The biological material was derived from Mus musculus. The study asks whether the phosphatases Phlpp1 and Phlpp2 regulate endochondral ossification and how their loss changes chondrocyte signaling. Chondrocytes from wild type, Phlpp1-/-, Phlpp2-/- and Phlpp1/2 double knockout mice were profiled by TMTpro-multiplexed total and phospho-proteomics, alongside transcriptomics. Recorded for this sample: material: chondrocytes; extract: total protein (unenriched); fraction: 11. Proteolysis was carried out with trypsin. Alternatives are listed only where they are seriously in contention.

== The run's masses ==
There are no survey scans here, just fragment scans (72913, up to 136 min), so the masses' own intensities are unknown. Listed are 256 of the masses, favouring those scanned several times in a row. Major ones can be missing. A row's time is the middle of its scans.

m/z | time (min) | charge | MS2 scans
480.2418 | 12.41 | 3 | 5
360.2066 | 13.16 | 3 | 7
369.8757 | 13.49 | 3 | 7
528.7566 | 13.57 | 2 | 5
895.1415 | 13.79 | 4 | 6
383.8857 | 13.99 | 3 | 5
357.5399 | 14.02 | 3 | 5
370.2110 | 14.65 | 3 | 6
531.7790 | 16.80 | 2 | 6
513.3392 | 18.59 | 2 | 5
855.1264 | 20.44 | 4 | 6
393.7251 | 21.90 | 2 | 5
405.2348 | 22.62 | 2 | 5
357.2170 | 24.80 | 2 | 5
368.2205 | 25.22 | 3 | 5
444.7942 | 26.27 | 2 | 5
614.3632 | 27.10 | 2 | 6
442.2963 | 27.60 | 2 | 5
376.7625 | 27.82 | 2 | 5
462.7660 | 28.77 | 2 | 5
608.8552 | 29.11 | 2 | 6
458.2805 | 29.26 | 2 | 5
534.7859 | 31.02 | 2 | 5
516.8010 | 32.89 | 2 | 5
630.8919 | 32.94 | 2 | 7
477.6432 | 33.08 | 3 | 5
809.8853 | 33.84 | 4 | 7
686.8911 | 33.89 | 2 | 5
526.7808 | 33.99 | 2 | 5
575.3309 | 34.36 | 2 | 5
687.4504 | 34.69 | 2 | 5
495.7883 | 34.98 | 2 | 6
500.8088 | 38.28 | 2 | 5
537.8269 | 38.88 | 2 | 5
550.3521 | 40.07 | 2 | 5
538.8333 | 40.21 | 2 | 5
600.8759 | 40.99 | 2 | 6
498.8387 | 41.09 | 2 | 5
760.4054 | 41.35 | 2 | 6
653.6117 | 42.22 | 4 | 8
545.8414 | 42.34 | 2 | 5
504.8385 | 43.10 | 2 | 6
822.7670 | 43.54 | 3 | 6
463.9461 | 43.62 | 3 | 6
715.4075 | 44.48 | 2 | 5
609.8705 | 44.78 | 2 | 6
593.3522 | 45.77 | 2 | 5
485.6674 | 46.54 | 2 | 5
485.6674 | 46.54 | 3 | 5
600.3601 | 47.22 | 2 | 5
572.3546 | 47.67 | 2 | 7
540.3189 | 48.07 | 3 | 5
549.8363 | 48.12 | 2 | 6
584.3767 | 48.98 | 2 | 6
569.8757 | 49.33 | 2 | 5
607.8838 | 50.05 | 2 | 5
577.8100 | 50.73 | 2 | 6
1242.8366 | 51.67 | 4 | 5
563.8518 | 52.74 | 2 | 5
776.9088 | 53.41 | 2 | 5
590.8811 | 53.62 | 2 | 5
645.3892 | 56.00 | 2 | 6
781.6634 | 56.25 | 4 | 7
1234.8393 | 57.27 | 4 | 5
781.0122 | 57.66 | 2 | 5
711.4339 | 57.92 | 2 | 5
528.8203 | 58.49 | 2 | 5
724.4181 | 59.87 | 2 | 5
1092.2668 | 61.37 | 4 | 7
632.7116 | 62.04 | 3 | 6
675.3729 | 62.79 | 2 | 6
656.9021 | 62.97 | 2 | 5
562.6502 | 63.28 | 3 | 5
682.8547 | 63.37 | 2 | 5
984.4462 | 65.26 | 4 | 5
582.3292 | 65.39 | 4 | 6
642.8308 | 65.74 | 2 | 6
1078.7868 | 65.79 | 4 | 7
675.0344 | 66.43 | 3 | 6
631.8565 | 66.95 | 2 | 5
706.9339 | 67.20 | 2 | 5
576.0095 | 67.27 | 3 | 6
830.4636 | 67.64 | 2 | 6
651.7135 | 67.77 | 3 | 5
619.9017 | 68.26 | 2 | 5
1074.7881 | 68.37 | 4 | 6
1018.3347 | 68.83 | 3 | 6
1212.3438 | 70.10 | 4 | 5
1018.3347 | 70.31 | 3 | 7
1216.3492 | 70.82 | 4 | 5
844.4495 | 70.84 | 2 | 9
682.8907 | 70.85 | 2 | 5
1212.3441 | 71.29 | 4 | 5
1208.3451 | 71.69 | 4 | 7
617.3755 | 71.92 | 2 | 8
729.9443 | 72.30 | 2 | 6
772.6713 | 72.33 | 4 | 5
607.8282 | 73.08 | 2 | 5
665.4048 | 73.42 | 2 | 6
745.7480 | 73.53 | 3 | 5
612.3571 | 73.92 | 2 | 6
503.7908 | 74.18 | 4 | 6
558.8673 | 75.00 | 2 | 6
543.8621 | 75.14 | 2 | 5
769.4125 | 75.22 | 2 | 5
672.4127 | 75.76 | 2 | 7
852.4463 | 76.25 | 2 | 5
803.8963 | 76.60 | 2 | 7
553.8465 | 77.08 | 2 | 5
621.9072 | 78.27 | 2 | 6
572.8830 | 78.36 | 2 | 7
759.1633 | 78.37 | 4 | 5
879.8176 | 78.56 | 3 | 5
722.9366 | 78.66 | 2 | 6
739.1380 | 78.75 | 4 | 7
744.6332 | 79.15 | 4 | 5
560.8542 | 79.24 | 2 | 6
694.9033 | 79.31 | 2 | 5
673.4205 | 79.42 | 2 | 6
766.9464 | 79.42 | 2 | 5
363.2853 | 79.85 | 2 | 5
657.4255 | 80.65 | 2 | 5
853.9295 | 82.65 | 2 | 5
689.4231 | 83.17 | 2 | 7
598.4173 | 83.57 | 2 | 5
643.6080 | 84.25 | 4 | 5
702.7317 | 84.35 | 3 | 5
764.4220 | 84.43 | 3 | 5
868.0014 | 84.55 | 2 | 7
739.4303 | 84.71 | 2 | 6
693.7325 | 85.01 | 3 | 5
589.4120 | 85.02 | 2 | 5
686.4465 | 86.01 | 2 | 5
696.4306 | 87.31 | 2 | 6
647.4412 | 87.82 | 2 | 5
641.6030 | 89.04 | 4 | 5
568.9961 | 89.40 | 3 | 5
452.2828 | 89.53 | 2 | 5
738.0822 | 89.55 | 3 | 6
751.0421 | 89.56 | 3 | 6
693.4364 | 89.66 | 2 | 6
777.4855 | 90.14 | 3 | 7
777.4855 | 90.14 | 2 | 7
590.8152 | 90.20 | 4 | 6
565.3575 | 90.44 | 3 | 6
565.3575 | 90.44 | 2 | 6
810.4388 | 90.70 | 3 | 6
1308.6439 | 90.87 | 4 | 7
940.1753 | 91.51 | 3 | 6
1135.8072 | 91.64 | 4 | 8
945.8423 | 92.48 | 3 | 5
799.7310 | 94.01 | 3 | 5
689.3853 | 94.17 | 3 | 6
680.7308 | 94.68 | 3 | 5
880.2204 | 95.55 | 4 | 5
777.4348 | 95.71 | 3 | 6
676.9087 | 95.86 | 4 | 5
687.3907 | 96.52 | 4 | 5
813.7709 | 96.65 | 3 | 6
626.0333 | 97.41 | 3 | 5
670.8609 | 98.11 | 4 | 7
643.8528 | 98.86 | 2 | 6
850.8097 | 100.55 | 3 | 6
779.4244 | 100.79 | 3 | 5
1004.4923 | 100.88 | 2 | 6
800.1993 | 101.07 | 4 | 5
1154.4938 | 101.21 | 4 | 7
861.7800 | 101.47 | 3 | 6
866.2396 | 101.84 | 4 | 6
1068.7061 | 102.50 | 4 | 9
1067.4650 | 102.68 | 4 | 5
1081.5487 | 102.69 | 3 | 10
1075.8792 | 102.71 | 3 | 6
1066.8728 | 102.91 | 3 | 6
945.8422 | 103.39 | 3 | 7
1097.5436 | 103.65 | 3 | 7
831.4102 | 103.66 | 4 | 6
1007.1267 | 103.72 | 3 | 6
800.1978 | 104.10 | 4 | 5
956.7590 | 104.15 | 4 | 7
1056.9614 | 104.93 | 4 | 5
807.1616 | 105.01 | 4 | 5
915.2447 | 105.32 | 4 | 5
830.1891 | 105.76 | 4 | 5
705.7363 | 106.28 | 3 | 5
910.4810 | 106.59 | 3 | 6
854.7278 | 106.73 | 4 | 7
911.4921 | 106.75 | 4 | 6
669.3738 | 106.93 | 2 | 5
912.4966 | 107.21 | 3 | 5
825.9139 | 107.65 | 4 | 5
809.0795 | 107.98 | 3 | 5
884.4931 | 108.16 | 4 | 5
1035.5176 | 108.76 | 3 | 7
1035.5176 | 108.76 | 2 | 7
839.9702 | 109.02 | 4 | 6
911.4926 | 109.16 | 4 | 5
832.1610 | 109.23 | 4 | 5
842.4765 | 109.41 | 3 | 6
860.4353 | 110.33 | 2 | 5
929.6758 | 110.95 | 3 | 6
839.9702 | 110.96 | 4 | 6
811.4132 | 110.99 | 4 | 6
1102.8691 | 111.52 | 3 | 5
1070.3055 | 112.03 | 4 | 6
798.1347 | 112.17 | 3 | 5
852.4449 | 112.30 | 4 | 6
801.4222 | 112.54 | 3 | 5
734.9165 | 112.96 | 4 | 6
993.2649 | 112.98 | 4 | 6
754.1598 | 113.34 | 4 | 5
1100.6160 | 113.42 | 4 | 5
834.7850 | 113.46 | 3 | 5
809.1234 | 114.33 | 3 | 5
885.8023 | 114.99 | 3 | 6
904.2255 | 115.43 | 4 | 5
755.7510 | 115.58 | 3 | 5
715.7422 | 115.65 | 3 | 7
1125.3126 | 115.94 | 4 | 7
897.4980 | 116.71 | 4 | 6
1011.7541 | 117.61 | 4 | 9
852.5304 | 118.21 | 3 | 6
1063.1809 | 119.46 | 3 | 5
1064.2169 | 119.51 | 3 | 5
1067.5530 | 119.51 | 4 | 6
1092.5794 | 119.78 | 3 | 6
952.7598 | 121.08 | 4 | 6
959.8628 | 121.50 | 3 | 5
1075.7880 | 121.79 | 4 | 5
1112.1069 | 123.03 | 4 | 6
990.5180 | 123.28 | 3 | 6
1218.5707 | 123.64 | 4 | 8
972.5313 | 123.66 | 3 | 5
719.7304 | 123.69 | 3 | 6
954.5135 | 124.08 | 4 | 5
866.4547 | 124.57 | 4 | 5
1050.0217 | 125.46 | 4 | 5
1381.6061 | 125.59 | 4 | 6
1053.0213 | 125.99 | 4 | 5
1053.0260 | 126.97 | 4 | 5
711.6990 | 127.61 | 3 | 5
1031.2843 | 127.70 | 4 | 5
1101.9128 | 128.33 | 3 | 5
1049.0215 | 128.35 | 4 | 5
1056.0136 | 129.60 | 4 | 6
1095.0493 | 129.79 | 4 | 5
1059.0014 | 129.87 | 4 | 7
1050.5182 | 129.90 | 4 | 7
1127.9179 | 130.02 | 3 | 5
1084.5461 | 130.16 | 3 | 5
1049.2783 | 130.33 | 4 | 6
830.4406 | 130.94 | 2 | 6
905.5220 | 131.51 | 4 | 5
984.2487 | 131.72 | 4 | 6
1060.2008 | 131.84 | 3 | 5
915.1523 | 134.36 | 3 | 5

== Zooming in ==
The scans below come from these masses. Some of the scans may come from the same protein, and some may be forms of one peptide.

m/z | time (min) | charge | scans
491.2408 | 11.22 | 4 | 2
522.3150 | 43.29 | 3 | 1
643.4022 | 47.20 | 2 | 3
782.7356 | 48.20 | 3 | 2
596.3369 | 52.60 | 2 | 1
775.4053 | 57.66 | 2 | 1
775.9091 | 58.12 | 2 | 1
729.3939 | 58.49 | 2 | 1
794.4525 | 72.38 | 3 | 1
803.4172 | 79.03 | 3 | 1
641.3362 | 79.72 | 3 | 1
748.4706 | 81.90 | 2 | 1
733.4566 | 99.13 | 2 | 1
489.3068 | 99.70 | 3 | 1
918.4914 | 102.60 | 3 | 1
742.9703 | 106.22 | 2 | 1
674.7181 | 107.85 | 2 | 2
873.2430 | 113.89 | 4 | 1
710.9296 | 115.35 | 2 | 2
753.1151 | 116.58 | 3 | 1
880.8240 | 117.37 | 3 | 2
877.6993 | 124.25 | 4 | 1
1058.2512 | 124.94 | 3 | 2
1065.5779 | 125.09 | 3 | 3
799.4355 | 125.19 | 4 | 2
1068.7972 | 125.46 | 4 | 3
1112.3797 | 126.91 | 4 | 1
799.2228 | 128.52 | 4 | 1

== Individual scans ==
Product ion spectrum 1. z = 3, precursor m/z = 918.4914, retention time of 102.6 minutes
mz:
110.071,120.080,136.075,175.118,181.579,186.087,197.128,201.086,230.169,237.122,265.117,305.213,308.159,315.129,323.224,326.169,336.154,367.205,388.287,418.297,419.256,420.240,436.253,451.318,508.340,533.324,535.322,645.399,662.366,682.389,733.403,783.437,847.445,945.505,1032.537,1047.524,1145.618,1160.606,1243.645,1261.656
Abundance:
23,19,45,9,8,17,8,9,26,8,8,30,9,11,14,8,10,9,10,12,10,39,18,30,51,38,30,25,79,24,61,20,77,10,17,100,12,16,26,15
Matched peaks: y1 = 451.318, y2 = 508.340, y3 = 645.399, y6 = 945.505, y7 = 1032.537, y8 = 1145.618, b1 = 420.240, b2 = 533.324, b3 = 662.366, b4 = 733.403, b5 = 847.445, b7 = 1047.524, b8 = 1160.606, b9 = 1261.656, b9-H2O = 1243.645, internal AN = 186.087, internal EA = 201.086, internal TY-CO = 237.122, internal TY = 265.117, internal EAN = 315.129, internal TYA = 336.154, imm(H) = 110.071, imm(Y) = 136.075, tag ion = 305.213
First choice: (tmtpro)-DIEANAEITYAIISGNEHGK(tmtpro) - 99%

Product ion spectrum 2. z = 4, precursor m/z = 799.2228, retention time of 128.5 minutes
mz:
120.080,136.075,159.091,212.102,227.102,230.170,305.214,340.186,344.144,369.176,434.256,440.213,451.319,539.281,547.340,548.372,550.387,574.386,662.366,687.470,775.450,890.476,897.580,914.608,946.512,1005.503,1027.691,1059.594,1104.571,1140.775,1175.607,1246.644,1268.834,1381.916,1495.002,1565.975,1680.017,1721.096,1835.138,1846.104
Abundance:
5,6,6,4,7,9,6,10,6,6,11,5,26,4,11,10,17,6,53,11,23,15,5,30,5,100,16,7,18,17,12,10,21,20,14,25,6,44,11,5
Matched peaks: y1 = 451.319, y2 = 548.372, y5 = 914.608, y6 = 1027.691, y7 = 1140.775, y8 = 1268.834, y9 = 1381.916, y10 = 1495.002, y12 = 1721.096, y13 = 1835.138, b1 = 434.256, b2 = 547.340, b3 = 662.366, b4 = 775.450, b5 = 890.476, b6 = 1005.503, b7 = 1104.571, b8 = 1175.607, b9 = 1246.644, y5-NH3 = 897.580, internal NP = 212.102, internal PE = 227.102, internal PEL = 340.186, internal DID = 344.144, tag ion = 305.214
First choice: (tmtpro)-EIDIDDVAAINPELLQLLPLRPK(tmtpro) - 99%

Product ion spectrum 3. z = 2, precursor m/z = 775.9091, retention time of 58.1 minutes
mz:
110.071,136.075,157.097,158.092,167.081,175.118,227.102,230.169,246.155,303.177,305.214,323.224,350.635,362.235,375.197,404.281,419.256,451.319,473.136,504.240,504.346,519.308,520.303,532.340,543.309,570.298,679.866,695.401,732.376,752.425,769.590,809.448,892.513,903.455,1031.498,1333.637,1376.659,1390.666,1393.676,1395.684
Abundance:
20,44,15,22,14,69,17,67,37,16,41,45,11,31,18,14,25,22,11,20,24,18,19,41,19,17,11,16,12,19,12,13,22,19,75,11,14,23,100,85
Matched peaks: y1 = 175.118, y2 = 246.155, y3 = 375.197, y4 = 504.240, y9 = 1031.498, b1 = 404.281, b2 = 519.308, y1-NH3 = 158.092, tag ion = 305.214
First choice: (tmtpro)-VDTLSPEEEAR with an M+1 precursor - 99%

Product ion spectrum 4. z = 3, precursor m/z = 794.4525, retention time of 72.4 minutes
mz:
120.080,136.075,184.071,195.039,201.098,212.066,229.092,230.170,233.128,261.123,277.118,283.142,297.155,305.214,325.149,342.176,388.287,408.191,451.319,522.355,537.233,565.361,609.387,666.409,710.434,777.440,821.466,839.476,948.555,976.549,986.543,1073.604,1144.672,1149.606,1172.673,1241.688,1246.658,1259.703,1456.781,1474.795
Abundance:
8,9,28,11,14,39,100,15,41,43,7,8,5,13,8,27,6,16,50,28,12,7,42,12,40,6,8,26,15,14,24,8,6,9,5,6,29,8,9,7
Matched peaks: y1 = 451.319, y2 = 565.361, y3 = 666.409, b5 = 976.549, b6 = 1073.604, b7 = 1172.673, b8 = 1259.703, b10 = 1474.795, y4-NH3 = 777.440, b8-H2O = 1241.688, b10-H2O = 1456.781, a5 = 948.555, a7 = 1144.672, tag ion = 305.214
First choice: (tmtpro)-RWETVPVSQSLQTNK(tmtpro) - 99%

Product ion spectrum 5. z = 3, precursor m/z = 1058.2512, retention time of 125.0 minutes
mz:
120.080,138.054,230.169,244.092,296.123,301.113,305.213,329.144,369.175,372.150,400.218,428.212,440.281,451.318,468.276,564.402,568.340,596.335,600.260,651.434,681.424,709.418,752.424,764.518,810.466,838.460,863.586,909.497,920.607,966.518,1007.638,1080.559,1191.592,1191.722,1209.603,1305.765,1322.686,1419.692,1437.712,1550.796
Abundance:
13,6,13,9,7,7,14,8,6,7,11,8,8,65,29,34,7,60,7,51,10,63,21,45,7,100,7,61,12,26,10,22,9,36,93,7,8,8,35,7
Matched peaks: y1 = 451.318, y2 = 564.402, y3 = 651.434, y4 = 764.518, y5 = 863.586, y6 = 920.607, y7 = 1007.638, y9 = 1191.722, y10 = 1305.765, b1 = 468.276, b2 = 596.335, b3 = 709.418, b4 = 838.460, b5 = 909.497, b6 = 966.518, b7 = 1080.559, b8 = 1209.603, b9 = 1322.686, b10 = 1437.712, b11 = 1550.796, b8-H2O = 1191.592, b10-H2O = 1419.692, a1 = 440.281, a2 = 568.340, a3 = 681.424, a4 = 810.466, internal NE = 244.092, internal GNE = 301.113, internal PSSG = 329.144, internal EAGN = 372.150, internal PSSGV = 428.212, imm(F) = 120.080, tag ion = 305.213
First choice: (tmtpro)-YQIEAGNELDLFGLNPSSGVLSLK(tmtpro) - 99%

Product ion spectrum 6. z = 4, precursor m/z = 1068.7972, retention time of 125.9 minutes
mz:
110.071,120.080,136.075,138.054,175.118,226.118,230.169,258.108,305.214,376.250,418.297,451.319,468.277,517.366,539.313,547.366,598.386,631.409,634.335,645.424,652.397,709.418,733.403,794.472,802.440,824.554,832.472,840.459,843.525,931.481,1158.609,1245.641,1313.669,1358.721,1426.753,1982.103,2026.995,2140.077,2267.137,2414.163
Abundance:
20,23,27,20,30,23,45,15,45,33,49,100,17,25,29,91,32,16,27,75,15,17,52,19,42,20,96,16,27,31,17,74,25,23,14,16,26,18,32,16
Matched peaks: y1 = 451.319, y3 = 645.424, y5 = 843.525, b1 = 376.250, b3 = 634.335, b4 = 733.403, b5 = 832.472, b15-H2O = 2026.995, imm(F) = 120.080, imm(Y) = 136.075, tag ion = 305.214
First choice: (tmtpro)-AEEVVPPAMYQFSQYVC(cam)QQTGLEMPQLPTPPK(tmtpro) - 60%

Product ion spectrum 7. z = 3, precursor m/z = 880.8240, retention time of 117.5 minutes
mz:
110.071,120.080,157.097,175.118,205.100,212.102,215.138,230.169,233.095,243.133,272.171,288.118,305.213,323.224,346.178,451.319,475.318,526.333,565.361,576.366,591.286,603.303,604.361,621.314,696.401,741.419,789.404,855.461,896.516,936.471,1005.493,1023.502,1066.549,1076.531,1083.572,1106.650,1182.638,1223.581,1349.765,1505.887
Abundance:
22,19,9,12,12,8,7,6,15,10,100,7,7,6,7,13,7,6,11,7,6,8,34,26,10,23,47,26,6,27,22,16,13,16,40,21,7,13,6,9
Matched peaks: y1 = 451.319, y2 = 565.361, y3 = 696.401, y5 = 896.516, y7 = 1106.650, b4 = 621.314, b6 = 789.404, b7 = 936.471, b8 = 1023.502, b10 = 1223.581, b4-H2O = 603.303, b8-H2O = 1005.493, b9-H2O = 1076.531, internal SAE = 288.118, imm(F) = 120.080, tag ion = 305.213
First choice: (tmtpro)-DGGSPAFSAEVLVPITVMNK(tmtpro) - 99%

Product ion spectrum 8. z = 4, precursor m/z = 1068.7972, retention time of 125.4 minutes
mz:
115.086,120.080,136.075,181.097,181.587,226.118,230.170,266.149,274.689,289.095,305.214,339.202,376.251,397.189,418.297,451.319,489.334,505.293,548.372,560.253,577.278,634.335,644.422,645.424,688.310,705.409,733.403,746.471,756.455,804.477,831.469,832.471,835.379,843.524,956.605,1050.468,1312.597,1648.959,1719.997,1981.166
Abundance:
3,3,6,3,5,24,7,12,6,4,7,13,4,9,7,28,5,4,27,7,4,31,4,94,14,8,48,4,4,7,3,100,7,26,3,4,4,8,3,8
Matched peaks: y1 = 451.319, y2 = 548.372, y2^2 = 274.689, y3 = 645.424, y4 = 746.471, y5 = 843.524, y6 = 956.605, b1 = 376.251, b2 = 505.293, b3 = 634.335, b4 = 733.403, b5 = 832.471, a4 = 705.409, a5 = 804.477, internal PQ = 226.118, internal PPA = 266.149, internal C(cam)Q = 289.095, internal PQL = 339.202, internal PPAM = 397.189, internal PPAMY = 560.253, internal PPAMYQ = 688.310, imm(F) = 120.080, imm(Y) = 136.075, tag ion = 305.214
First choice: (tmtpro)-AEEVVPPAMYQFSQYVC(cam)QQTGLEMPQLPTPPK(tmtpro) - 90%

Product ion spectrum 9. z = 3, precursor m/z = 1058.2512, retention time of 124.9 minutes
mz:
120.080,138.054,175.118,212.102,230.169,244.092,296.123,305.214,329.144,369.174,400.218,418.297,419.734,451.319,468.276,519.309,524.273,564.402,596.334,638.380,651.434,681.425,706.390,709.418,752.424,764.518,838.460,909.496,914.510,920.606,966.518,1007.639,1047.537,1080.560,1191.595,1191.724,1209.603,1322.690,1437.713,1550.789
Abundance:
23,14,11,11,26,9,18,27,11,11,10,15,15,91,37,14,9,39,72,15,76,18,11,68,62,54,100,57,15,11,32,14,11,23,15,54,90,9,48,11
The same precursor as scan 5 and at about the same time. Recurring here: that scan's b11, y1, y2, y3, y4, y6, y7 and y9.
Matched peaks: y1 = 451.319, y2 = 564.402, y3 = 651.434, y4 = 764.518, y6 = 920.606, y7 = 1007.639, y9 = 1191.724, b1 = 468.276, b2 = 596.334, b3 = 709.418, b4 = 838.460, b5 = 909.496, b6 = 966.518, b7 = 1080.560, b8 = 1209.603, b9 = 1322.690, b10 = 1437.713, b11 = 1550.789, b8-H2O = 1191.595, a3 = 681.425, internal NP = 212.102, internal NE = 244.092, internal PSSG = 329.144, imm(F) = 120.080, tag ion = 305.214
First choice: (tmtpro)-YQIEAGNELDLFGLNPSSGVLSLK(tmtpro) - 99%

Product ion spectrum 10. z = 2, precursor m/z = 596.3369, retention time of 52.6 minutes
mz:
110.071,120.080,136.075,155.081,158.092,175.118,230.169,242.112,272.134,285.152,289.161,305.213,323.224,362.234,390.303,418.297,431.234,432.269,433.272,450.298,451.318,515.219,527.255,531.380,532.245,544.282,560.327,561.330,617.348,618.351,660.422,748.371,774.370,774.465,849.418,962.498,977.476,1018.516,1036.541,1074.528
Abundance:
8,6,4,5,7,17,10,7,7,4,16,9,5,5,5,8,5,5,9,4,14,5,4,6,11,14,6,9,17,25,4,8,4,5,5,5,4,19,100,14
Matched peaks: y1 = 175.118, y2 = 289.161, y4 = 532.245, y6 = 774.370, b1 = 418.297, b2 = 531.380, b3 = 660.422, b4 = 774.465, y1-NH3 = 158.092, y2-NH3 = 272.134, y4-NH3 = 515.219, a1 = 390.303, tag ion = 305.213
First choice: (tmtpro)-LLENENR - 95%

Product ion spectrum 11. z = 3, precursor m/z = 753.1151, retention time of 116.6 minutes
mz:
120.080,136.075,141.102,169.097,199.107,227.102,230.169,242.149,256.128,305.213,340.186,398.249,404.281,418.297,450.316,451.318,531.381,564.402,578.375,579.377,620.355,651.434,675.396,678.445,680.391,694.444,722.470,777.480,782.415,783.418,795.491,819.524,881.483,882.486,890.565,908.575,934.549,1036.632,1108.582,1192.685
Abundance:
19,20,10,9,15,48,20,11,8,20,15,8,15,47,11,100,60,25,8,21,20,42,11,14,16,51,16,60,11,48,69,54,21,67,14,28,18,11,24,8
Matched peaks: y1 = 451.318, y2 = 564.402, y3 = 651.434, y4 = 722.470, y5 = 819.524, y6 = 934.549, b1 = 418.297, b2 = 531.381, b3 = 694.444, b4 = 795.491, b5 = 908.575, b6 = 1036.632, b4-H2O = 777.480, b5-H2O = 890.565, b8-H2O = 1192.685, internal PA-CO = 141.102, internal PA = 169.097, internal LQ = 242.149, internal PAS = 256.128, imm(Y) = 136.075, tag ion = 305.213
First choice: (tmtpro)-LIYTLQSSIDPASLK(tmtpro) - 99%
Looks chimeric with: (tmtpro)-VSEYVPEIVNFVQK(tmtpro), 3+, precursor 753.77. Ions: y2 = 579.377, b3 = 620.355, y3 = 678.445, b4 = 783.418, b5 = 882.486, b7 = 1108.582

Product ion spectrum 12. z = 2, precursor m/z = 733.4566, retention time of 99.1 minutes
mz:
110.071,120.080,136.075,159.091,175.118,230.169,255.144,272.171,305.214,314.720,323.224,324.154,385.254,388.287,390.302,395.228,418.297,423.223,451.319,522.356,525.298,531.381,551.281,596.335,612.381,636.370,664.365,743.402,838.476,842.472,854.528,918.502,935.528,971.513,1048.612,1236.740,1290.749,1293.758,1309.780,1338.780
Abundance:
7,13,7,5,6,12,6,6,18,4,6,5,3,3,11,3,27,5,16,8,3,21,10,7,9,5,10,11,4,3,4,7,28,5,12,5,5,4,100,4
Matched peaks: y1 = 175.118, y2 = 272.171, y3 = 385.254, y5 = 612.381, y7 = 838.476, y8 = 935.528, y9 = 1048.612, b1 = 418.297, b2 = 531.381, b5 = 854.528, y2-NH3 = 255.144, y8-NH3 = 918.502, a1 = 390.302, internal PPE = 324.154, internal PPEV = 423.223, internal PPEVQ = 551.281, internal PPEVQL = 664.365, tag ion = 305.214
First choice: (tmtpro)-ILPPEVQLPR - 99%
Looks chimeric with: (tmtpro)-GYAFVEFESEDVAK(tmtpro), 3+, precursor 733.72. Ions: y1 = 451.319, y2 = 522.356, b2 = 525.298, b3 = 596.335, b4 = 743.402, b5 = 842.472, b6 = 971.513

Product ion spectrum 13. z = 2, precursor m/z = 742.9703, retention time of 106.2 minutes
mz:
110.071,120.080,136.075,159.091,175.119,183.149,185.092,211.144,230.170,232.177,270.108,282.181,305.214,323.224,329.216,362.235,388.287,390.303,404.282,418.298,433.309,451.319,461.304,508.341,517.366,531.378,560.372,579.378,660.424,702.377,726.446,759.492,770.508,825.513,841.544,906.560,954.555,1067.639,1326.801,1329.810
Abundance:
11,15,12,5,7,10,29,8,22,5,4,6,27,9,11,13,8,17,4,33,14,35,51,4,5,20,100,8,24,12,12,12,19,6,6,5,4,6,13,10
Matched peaks: y1 = 451.319, y2 = 579.378, y3 = 726.446, y4 = 825.513, y5 = 954.555, y6 = 1067.639, b1 = 418.298, b2 = 531.378, b3 = 660.424, b4 = 759.492, b5 = 906.560, y1-H2O = 433.309, a1 = 390.303, imm(F) = 120.080, tag ion = 305.214
First choice: (tmtpro)-ILEVFQK(tmtpro) - 99%

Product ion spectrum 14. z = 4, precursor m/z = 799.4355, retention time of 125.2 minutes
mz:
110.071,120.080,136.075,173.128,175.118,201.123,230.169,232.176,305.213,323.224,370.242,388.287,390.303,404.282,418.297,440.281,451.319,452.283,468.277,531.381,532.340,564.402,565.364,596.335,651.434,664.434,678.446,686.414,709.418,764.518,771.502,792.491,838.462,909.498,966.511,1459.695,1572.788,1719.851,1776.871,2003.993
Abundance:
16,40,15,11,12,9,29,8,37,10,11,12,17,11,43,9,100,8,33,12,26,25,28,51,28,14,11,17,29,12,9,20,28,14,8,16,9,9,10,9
Against scan 5, this peptide measures about 21.98 Da heavier. Recurring here: that scan's b3, b4, b5, b6, y1, y2, y3 and y4. Moved by the same mass: that scan's b10 to 1459.695, b11 to 1572.788.
Matched peaks: y1 = 451.319, y2 = 564.402, y3 = 651.434, y4 = 764.518, b1 = 468.277, b2 = 596.335, b3 = 709.418, b4 = 838.462, b5 = 909.498, b6 = 966.511, b10 = 1459.695, b11 = 1572.788, b12 = 1719.851, b13 = 1776.871, b15 = 2003.993, a1 = 440.281, internal LS-CO = 173.128, internal LS = 201.123, imm(F) = 120.080, imm(Y) = 136.075, tag ion = 305.213
First choice: (tmtpro)-YQIEAGNELDLFGLNPSSGVLSLK(tmtpro) with a sodium ion in place of a proton (+21.982 Da); the site is not settled - 90%

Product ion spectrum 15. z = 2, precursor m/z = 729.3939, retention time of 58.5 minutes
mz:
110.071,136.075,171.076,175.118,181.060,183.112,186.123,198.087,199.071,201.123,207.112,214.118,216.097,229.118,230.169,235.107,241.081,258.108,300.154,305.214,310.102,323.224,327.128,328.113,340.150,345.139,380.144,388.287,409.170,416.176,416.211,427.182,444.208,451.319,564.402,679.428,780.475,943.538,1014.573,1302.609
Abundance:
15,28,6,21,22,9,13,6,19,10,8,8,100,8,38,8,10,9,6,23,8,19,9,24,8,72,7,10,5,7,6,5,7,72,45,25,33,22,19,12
Matched peaks: y1 = 451.319, y2 = 564.402, y3 = 679.428, y4 = 780.475, y5 = 943.538, y6 = 1014.573, b2 = 216.097, b3 = 345.139, b4 = 444.208, b2-H2O = 198.087, b2-NH3 = 199.071, b3-H2O = 327.128, b3-NH3 = 328.113, b4-NH3 = 427.182, a4 = 416.211, internal EV-CO = 201.123, internal AY-CO = 207.112, internal EV = 229.118, internal AY = 235.107, internal QE = 258.108, internal EVA = 300.154, internal YTD = 380.144, imm(Y) = 136.075, tag ion = 305.214
First choice: SQEVAYTDIK(tmtpro) - 99%

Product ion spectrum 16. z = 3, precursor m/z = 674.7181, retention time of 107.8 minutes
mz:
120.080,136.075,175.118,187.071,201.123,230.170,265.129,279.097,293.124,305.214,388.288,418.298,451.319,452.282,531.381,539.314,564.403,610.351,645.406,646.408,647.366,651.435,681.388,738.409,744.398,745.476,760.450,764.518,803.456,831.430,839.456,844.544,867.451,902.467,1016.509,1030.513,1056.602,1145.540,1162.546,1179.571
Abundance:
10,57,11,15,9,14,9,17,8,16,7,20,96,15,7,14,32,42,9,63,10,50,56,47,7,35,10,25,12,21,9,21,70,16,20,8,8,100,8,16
Matched peaks: y1 = 451.319, y2 = 564.403, y3 = 651.435, y4 = 764.518, b1 = 452.282, b2 = 539.314, b3 = 610.351, b4 = 681.388, b5 = 738.409, b6 = 867.451, b7 = 1030.513, b8 = 1145.540, a6 = 839.456, internal GE = 187.071, internal LS = 201.123, internal YD = 279.097, imm(F) = 120.080, imm(Y) = 136.075, tag ion = 305.214
First choice: (tmtpro)-FSAAGEYDILSIK(tmtpro) - 99%

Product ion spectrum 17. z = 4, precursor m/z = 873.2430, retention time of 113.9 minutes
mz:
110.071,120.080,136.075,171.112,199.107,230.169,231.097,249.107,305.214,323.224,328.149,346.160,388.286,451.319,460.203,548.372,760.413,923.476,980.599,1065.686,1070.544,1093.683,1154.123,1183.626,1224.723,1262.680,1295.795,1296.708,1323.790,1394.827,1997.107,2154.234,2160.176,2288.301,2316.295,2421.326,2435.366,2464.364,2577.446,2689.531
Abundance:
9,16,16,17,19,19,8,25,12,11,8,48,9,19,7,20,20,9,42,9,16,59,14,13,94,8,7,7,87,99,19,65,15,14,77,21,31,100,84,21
Matched peaks: y2 = 249.107, y3 = 346.160, y4 = 460.203, b3 = 980.599, b4 = 1093.683, b5 = 1224.723, b6 = 1323.790, b7 = 1394.827, b11 = 2154.234, b13 = 2464.364, b14 = 2577.446, y2-H2O = 231.097, y3-H2O = 328.149, a4 = 1065.686, a6 = 1295.795, internal VA = 171.112, internal PT = 199.107, internal PDK(tmtpro)D = 760.413, internal PDK(tmtpro)DY = 923.476, internal PDK(tmtpro)DYF = 1070.544, imm(F) = 120.080, imm(Y) = 136.075, tag ion = 305.214
First choice: (tmtpro)-K(tmtpro)NEIMVAPDK(tmtpro)DYFLIVIQNPTE - 99%

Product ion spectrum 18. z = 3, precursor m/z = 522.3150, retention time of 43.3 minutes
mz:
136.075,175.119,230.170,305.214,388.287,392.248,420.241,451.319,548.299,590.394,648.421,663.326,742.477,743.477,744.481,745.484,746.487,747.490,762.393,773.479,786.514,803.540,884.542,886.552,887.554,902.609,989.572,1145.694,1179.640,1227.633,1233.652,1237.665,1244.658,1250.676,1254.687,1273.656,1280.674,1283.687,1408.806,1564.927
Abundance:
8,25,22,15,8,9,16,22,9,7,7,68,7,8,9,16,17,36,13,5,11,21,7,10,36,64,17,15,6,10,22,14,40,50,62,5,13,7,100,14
Matched peaks: y1 = 175.119, y4 = 803.540, y5 = 902.609, y7 = 1145.694, b1 = 420.241, b2 = 548.299, b3 = 663.326, b4 = 762.393, y2-NH3 = 590.394, y4-NH3 = 786.514, a1 = 392.248, parent = 1564.927, tag ion = 305.214
First choice: (tmtpro)-DQDVPVK(tmtpro)R - 99%

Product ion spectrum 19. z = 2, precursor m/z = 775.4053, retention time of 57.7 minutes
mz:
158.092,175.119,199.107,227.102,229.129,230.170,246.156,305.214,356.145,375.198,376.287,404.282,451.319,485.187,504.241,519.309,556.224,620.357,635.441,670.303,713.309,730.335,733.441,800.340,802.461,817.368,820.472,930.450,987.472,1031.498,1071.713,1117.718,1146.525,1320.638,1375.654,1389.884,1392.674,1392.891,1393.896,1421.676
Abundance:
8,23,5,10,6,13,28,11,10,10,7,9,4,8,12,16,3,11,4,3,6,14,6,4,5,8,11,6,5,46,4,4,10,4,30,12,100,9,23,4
Matched peaks: y1 = 175.119, y2 = 246.156, y3 = 375.198, y4 = 504.241, y6 = 730.335, y7 = 817.368, y8 = 930.450, y9 = 1031.498, y10 = 1146.525, b1 = 404.282, b2 = 519.309, b3 = 620.357, b4 = 733.441, b5 = 820.472, y1-NH3 = 158.092, y2-NH3 = 229.129, y6-NH3 = 713.309, y7-NH3 = 800.340, b5-H2O = 802.461, a1 = 376.287, internal PE-CO = 199.107, internal PE = 227.102, internal PEE = 356.145, internal PEEE = 485.187, internal PEEEA = 556.224, tag ion = 305.214
First choice: (tmtpro)-VDTLSPEEEAR - 99%

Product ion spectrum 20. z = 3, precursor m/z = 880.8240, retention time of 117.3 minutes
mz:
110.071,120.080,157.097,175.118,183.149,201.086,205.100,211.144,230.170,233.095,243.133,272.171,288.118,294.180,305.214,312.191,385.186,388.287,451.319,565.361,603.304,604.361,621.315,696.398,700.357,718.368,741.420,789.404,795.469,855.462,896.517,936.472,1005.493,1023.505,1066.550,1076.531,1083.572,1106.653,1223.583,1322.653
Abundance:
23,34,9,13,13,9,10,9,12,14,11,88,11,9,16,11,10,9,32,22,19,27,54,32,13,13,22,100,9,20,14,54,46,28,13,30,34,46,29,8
Same precursor as scan 7 and at about the same time. The peaks in common include scan 7's b7, b8, b10, y1, y2, y3, y5 and y7.
Matched peaks: y1 = 451.319, y2 = 565.361, y3 = 696.398, y4 = 795.469, y5 = 896.517, y7 = 1106.653, b4 = 621.315, b5 = 718.368, b6 = 789.404, b7 = 936.472, b8 = 1023.505, b10 = 1223.583, b11 = 1322.653, b4-H2O = 603.304, b5-H2O = 700.357, b8-H2O = 1005.493, b9-H2O = 1076.531, internal PI-CO = 183.149, internal AE = 201.086, internal PI = 211.144, internal SAE = 288.118, internal PIT-H2O = 294.180, internal PIT = 312.191, imm(F) = 120.080, tag ion = 305.214
First choice: (tmtpro)-DGGSPAFSAEVLVPITVMNK(tmtpro) - 99%

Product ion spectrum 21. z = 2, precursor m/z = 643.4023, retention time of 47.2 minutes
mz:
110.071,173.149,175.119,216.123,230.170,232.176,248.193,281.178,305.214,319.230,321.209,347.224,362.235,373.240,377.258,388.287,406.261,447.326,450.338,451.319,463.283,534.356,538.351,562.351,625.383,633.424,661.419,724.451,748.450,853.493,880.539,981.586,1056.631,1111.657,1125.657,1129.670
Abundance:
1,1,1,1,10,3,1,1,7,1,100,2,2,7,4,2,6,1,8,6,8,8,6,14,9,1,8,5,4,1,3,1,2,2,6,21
Matched peaks: y1 = 451.319, y2 = 538.351, y3 = 625.383, y4 = 724.451, y6 = 880.539, b1 = 406.261, b2 = 463.283, b3 = 562.351, b4 = 661.419, b5 = 748.450, a3 = 534.356, a4 = 633.424, tag ion = 305.214
First choice: (tmtpro)-TGVVSSK(tmtpro) - 99%

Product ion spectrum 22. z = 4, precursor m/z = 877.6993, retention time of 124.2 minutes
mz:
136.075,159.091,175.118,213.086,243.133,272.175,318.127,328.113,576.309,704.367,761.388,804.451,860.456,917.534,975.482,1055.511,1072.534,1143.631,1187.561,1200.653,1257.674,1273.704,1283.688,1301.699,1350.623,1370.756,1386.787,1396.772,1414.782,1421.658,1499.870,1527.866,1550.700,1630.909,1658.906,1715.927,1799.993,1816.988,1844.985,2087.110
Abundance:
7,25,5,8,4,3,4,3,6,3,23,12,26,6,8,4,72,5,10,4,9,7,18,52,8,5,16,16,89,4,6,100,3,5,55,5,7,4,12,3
Matched peaks: y1 = 175.118, y5 = 576.309, y6 = 704.367, y7 = 761.388, y8 = 860.456, y9 = 975.482, y10 = 1072.534, y11 = 1187.561, y12 = 1350.623, y13 = 1421.658, y14 = 1550.700, b4 = 804.451, b5 = 917.534, b7 = 1143.631, b8 = 1200.653, b9 = 1301.699, b10 = 1414.782, b11 = 1527.866, b12 = 1658.906, b13 = 1844.985, b15 = 2087.110, y10-NH3 = 1055.511, b9-H2O = 1283.688, b10-H2O = 1396.772, a9 = 1273.704, a10 = 1386.787, a11 = 1499.870, a12 = 1630.909, a13 = 1816.988, internal DP = 213.086, internal LE = 243.133, internal MW = 318.127, internal DPD = 328.113, imm(Y) = 136.075, imm(W) = 159.091
First choice: (tmtpro)-VREDLPEGTIIMWLEAYDPDVGQSSQVR - 99%

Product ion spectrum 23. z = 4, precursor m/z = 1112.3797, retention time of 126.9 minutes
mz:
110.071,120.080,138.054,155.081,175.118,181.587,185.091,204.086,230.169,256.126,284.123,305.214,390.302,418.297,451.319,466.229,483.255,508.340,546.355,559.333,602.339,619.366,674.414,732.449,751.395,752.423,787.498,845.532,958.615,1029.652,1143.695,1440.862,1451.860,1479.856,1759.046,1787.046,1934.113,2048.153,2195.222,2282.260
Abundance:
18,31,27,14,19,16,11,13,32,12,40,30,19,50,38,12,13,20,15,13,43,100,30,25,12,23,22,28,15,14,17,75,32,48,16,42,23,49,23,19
Matched peaks: y1 = 175.118, y5 = 619.366, y6 = 732.449, y7 = 845.532, y8 = 958.615, y9 = 1029.652, y10 = 1143.695, y13 = 1440.862, b1 = 418.297, b3 = 546.355, b4 = 674.414, b5 = 787.498, b11 = 1479.856, b14 = 1787.046, b15 = 1934.113, b16 = 2048.153, b17 = 2195.222, b18 = 2282.260, y5-NH3 = 602.339, a1 = 390.302, a11 = 1451.860, a14 = 1759.046, internal PG = 155.081, internal SP = 185.091, internal PGE = 284.123, internal PSLNA = 483.255, imm(H) = 110.071, imm(F) = 120.080, tag ion = 305.214
First choice: (tmtpro)-LGAQLPNDRPLPPLFNFSPGELSIQPSLNAILIPPHLR - 90%

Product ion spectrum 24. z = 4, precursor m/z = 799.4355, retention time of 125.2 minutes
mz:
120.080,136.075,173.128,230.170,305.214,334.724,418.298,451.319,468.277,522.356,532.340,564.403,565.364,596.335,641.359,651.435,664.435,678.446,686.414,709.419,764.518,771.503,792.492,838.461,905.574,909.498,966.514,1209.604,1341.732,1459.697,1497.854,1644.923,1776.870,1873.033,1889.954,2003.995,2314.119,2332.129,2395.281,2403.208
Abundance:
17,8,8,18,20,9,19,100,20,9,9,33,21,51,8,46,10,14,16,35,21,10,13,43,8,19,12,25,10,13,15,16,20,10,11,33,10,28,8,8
The same precursor as scan 14 and at about the same time. The peaks in common include that scan's b6, b10, b13, b15, y1, y2, y3 and y4.
Matched peaks: y1 = 451.319, y2 = 564.403, y3 = 651.435, y4 = 764.518, y15 = 1873.033, b1 = 468.277, b2 = 596.335, b3 = 709.419, b4 = 838.461, b5 = 909.498, b6 = 966.514, b8 = 1209.604, b10 = 1459.697, b13 = 1776.870, b14 = 1889.954, b15 = 2003.995, b19 = 2332.129, b19-H2O = 2314.119, imm(F) = 120.080, imm(Y) = 136.075, tag ion = 305.214
First choice: (tmtpro)-YQIEAGNELDLFGLNPSSGVLSLK(tmtpro) with a sodium ion in place of a proton (+21.982 Da); the site is not settled - 90%

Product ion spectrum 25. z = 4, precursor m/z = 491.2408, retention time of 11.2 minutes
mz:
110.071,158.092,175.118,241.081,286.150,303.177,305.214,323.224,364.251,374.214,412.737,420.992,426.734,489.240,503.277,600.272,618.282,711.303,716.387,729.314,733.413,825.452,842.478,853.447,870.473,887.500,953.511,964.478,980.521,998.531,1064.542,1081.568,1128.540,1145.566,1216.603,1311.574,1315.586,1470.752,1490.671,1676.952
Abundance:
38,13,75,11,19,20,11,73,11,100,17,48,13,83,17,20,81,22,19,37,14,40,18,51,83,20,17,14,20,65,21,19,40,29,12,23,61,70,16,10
Matched peaks: y1 = 175.118, y2 = 303.177, y3 = 374.214, y4 = 489.240, y5 = 618.282, b4 = 733.413, b5 = 870.473, b6 = 998.531, b7 = 1145.566, b8 = 1216.603, y1-NH3 = 158.092, y2-NH3 = 286.150, y5-H2O = 600.272, y6-NH3 = 729.314, b2-NH3 = 503.277, b4-NH3 = 716.387, b5-NH3 = 853.447, b5-H2O^2 = 426.734, b6-H2O = 980.521, b7-CH4SO = 1081.568, b7-NH3 = 1128.540, a5 = 842.478, imm(H) = 110.071, tag ion = 305.214
First choice: (tmtpro)-QSVNHQM(ox)AQEDAQR - 99%

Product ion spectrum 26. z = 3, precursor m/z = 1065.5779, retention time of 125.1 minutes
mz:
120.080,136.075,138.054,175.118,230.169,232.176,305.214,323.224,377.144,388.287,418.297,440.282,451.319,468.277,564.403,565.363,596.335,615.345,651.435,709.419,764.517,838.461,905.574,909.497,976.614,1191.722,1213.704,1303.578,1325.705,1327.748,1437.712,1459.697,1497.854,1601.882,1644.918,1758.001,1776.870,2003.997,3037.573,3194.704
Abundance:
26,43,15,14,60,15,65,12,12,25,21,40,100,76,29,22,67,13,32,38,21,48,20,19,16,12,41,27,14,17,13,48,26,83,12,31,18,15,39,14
The same neutral mass and time as scan 14, whose b4, b5, b10, b13, b15, y2, y3 and y4 are here too. So this is probably the same peptide, although on its own this scan gives no match.
Matched peaks: no assignments
First choice: none found

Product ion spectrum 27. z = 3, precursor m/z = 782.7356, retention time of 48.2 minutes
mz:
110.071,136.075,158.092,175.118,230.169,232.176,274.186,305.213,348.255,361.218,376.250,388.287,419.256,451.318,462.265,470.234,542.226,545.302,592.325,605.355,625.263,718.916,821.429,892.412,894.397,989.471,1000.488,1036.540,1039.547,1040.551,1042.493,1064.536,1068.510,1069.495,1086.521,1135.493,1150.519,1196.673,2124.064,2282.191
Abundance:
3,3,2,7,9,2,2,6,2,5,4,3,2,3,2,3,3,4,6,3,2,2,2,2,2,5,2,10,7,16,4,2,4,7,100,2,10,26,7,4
Matched peaks: y1 = 175.118, y2 = 274.186, y3 = 361.218, y4 = 462.265, y10 = 1150.519, b1 = 376.250, b3 = 592.325, b6 = 1196.673, y1-NH3 = 158.092, y8-CH4SO = 892.412, y9-CH4SO = 989.471, y10-CH4SO = 1086.521, a1 = 348.255, internal DK(tmtpro)G = 605.355, tag ion = 305.213
First choice: (tmtpro)-ATDK(tmtpro)GDPPM(ox)SEMTSVR - 60%; (tmtpro)-ATDK(tmtpro)GDPPMSEM(ox)TSVR - 30%
Positional isomers that this scan does not fully resolve.

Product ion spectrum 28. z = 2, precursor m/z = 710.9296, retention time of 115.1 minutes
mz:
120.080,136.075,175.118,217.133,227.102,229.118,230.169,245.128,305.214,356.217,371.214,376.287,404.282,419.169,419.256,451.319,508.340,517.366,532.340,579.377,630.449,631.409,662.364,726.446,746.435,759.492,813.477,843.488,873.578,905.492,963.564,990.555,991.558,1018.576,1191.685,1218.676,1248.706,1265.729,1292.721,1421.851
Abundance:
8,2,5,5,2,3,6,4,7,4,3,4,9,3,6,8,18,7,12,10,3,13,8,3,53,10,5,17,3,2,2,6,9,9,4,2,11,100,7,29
Matched peaks: y1 = 175.118, y5 = 662.364, b1 = 404.282, b2 = 517.366, b3 = 630.449, b4 = 759.492, y3-NH3 = 419.169, a1 = 376.287, tag ion = 305.214
First choice: (tmtpro)-VLIEILC(cam)TR - 90%
Looks chimeric with: (tmtpro)-NLVDPFVEVSFAGK(tmtpro), 3+, precursor 710.74. Ions: y1 = 451.319, y2 = 508.340, b2 = 532.340, y3 = 579.377, b3 = 631.409, y4 = 726.446, b4 = 746.435, y5 = 813.477, b5 = 843.488, b6 = 990.555

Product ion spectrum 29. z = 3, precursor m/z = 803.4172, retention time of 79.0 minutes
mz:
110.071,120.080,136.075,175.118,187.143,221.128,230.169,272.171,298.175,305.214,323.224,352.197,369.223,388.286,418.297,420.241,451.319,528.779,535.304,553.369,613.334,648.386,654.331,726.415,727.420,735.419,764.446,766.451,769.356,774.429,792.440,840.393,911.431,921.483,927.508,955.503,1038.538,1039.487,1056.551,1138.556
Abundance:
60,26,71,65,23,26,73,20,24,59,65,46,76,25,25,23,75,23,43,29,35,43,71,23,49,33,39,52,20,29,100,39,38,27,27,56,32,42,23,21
Matched peaks: y1 = 175.118, y2 = 272.171, y3 = 369.223, y6 = 654.331, y7 = 769.356, y8 = 840.393, y9 = 911.431, y10 = 1039.487, y11 = 1138.556, b2 = 535.304, b3 = 648.386, b4 = 735.419, b5 = 792.440, b6 = 955.503, b7 = 1056.551, y3-NH3 = 352.197, b5-H2O = 774.429, b7-H2O = 1038.538, a5 = 764.446, a6 = 927.508, imm(Y) = 136.075, tag ion = 305.214
First choice: (tmtpro)-ETISGYTLTVQAADNGNPPR - 99%

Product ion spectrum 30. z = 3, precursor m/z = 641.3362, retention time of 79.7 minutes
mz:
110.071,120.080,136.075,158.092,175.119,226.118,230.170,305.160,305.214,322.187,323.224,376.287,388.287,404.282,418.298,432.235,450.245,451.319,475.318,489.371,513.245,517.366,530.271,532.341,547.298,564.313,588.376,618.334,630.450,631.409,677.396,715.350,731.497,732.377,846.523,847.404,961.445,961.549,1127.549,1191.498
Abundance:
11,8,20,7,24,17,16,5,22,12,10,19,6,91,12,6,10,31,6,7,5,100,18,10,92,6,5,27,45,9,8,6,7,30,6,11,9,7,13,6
Matched peaks: y1 = 175.119, y2 = 322.187, y3 = 450.245, y4 = 547.298, y5 = 618.334, y6 = 732.377, y7 = 847.404, y8 = 961.445, y10 = 1191.498, b1 = 404.282, b2 = 517.366, b3 = 630.450, b4 = 731.497, b5 = 846.523, b6 = 961.549, y1-NH3 = 158.092, y2-NH3 = 305.160, y3-H2O = 432.235, y4-NH3 = 530.271, y6-NH3 = 715.350, a1 = 376.287, a2 = 489.371, internal PQ = 226.118, imm(F) = 120.080, tag ion = 305.214
First choice: (tmtpro)-VILTDDNDNAPQFR - 99%

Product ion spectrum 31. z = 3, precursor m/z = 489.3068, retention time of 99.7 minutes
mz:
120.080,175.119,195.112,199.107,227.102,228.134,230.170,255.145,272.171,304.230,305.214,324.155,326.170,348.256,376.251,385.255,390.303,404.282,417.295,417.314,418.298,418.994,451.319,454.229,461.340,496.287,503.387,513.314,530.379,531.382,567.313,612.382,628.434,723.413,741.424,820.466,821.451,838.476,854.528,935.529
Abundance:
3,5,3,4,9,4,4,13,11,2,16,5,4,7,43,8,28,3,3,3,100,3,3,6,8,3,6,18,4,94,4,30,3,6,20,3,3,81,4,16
Same neutral mass as scan 12, in a different charge state. The peaks in common include that scan's b2, b5, y1, y2, y3, y5, y7 and y8.
Matched peaks: y1 = 175.119, y2 = 272.171, y3 = 385.255, y4 = 513.314, y5 = 612.382, y6 = 741.424, y7 = 838.476, y8 = 935.529, b1 = 418.298, b2 = 531.382, b3 = 628.434, b5 = 854.528, y2-NH3 = 255.145, y4-NH3 = 496.287, y6-H2O = 723.413, y7-H2O = 820.466, y7-NH3 = 821.451, a1 = 390.303, a2 = 503.387, internal PP = 195.112, internal PE-CO = 199.107, internal PE = 227.102, internal VQ = 228.134, internal PPE = 324.155, internal PEV = 326.170, internal PEVQ = 454.229, internal PEVQL = 567.313, tag ion = 305.214
First choice: (tmtpro)-ILPPEVQLPR - 99%

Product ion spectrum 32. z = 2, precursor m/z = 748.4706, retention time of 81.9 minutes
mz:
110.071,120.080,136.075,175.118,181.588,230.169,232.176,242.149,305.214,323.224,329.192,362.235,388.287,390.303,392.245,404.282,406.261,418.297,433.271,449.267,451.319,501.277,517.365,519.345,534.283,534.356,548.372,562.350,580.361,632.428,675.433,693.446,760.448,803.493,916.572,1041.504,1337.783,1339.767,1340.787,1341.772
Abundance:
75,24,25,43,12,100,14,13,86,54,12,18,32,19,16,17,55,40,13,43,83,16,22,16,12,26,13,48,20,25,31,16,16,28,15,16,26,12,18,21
Matched peaks: y1 = 451.319, y2 = 580.361, y3 = 693.446, b1 = 392.245, b2 = 449.267, b3 = 562.350, b4 = 675.433, b5 = 803.493, b6 = 916.572, a3 = 534.356, tag ion = 305.214
First choice: (tmtpro)-SGIIQLEK(tmtpro) - 99%

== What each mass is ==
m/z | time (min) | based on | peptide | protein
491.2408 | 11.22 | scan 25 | (tmtpro)-QSVNHQM(ox)AQEDAQR | Anxa7
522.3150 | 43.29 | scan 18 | (tmtpro)-DQDVPVK(tmtpro)R | Fat1
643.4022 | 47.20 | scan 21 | (tmtpro)-TGVVSSK(tmtpro) | Fat1
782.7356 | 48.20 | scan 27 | (tmtpro)-ATDK(tmtpro)GDPPM(ox)SEMTSVR (site uncertain) | Fat1
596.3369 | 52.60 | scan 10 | (tmtpro)-LLENENR | Fat1
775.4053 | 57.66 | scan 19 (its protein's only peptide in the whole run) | (tmtpro)-VDTLSPEEEAR | Cgref1 (rests on one peptide)
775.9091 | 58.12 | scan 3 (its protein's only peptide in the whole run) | (tmtpro)-VDTLSPEEEAR with an M+1 precursor | Cgref1 (rests on one peptide)
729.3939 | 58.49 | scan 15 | SQEVAYTDIK(tmtpro) | Gsk3a
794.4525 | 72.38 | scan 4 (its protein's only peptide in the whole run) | (tmtpro)-RWETVPVSQSLQTNK(tmtpro) | Vps36 (rests on one peptide)
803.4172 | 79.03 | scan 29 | (tmtpro)-ETISGYTLTVQAADNGNPPR | Fat1
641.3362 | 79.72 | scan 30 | (tmtpro)-VILTDDNDNAPQFR | Fat1
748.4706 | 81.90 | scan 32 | (tmtpro)-SGIIQLEK(tmtpro) | Fat1
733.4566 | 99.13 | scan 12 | (tmtpro)-ILPPEVQLPR | Fat1
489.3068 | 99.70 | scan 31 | (tmtpro)-ILPPEVQLPR | Fat1
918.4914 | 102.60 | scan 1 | (tmtpro)-DIEANAEITYAIISGNEHGK(tmtpro) | Fat1
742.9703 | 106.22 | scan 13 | (tmtpro)-ILEVFQK(tmtpro) | Fat1
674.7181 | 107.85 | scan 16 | (tmtpro)-FSAAGEYDILSIK(tmtpro) | Fat1
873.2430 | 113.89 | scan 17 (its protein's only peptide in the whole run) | (tmtpro)-K(tmtpro)NEIMVAPDK(tmtpro)DYFLIVIQNPTE | Dynlrb1 (rests on one peptide)
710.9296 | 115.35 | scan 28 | (tmtpro)-VLIEILC(cam)TR | Anxa7
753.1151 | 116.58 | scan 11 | (tmtpro)-LIYTLQSSIDPASLK(tmtpro) | Fat1
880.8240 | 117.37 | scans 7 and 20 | (tmtpro)-DGGSPAFSAEVLVPITVMNK(tmtpro) | Fat1
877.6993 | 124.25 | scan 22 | (tmtpro)-VREDLPEGTIIMWLEAYDPDVGQSSQVR | Fat1
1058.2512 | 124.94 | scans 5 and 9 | (tmtpro)-YQIEAGNELDLFGLNPSSGVLSLK(tmtpro) | Fat1
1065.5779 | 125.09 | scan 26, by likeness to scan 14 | (tmtpro)-YQIEAGNELDLFGLNPSSGVLSLK(tmtpro) and a sodium ion in place of a proton (+21.982 Da), position not fixed by the fragments | Fat1
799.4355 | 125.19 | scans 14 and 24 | (tmtpro)-YQIEAGNELDLFGLNPSSGVLSLK(tmtpro), carrying a sodium ion in place of a proton (+21.982 Da) at an undetermined site | Fat1
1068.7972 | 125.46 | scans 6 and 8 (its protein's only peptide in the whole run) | (tmtpro)-AEEVVPPAMYQFSQYVC(cam)QQTGLEMPQLPTPPK(tmtpro) | Micos13 (rests on one peptide)
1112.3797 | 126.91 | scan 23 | (tmtpro)-LGAQLPNDRPLPPLFNFSPGELSIQPSLNAILIPPHLR | Gsk3a
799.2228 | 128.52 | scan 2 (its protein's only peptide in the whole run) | (tmtpro)-EIDIDDVAAINPELLQLLPLRPK(tmtpro) | Kif2c (rests on one peptide)

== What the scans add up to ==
- Scans 1, 5, 7, 9, 10, 11, 12, 13, 14, 16, 18, 20, 21, 22, 24, 27, 29, 30, 31 and 32: 15 peptides of FAT atypical cadherin 1 (Fat1, A0A1L1SQU7). These scans cover residues 605-628, 937-964, 1308-1314, 1316-1328, 1514-1528, 1561-1568, 1664-1679, 2183-2202, 2609-2622, 2718-2727, 3203-3210, 3283-3302, 3426-3445, 3755-3761 and 3869-3875 of its 4645 residues.
- Scans 15 and 23: 2 peptides of Glycogen synthase kinase-3 alpha (Gsk3a, Q2NL51). These scans cover residues 114-123 and 410-447 of its 490 residues.
- Scans 25 and 28: 2 peptides of Annexin A7 (Anxa7, Q07076). These scans cover residues 254-262 and 310-323 of its 463 residues.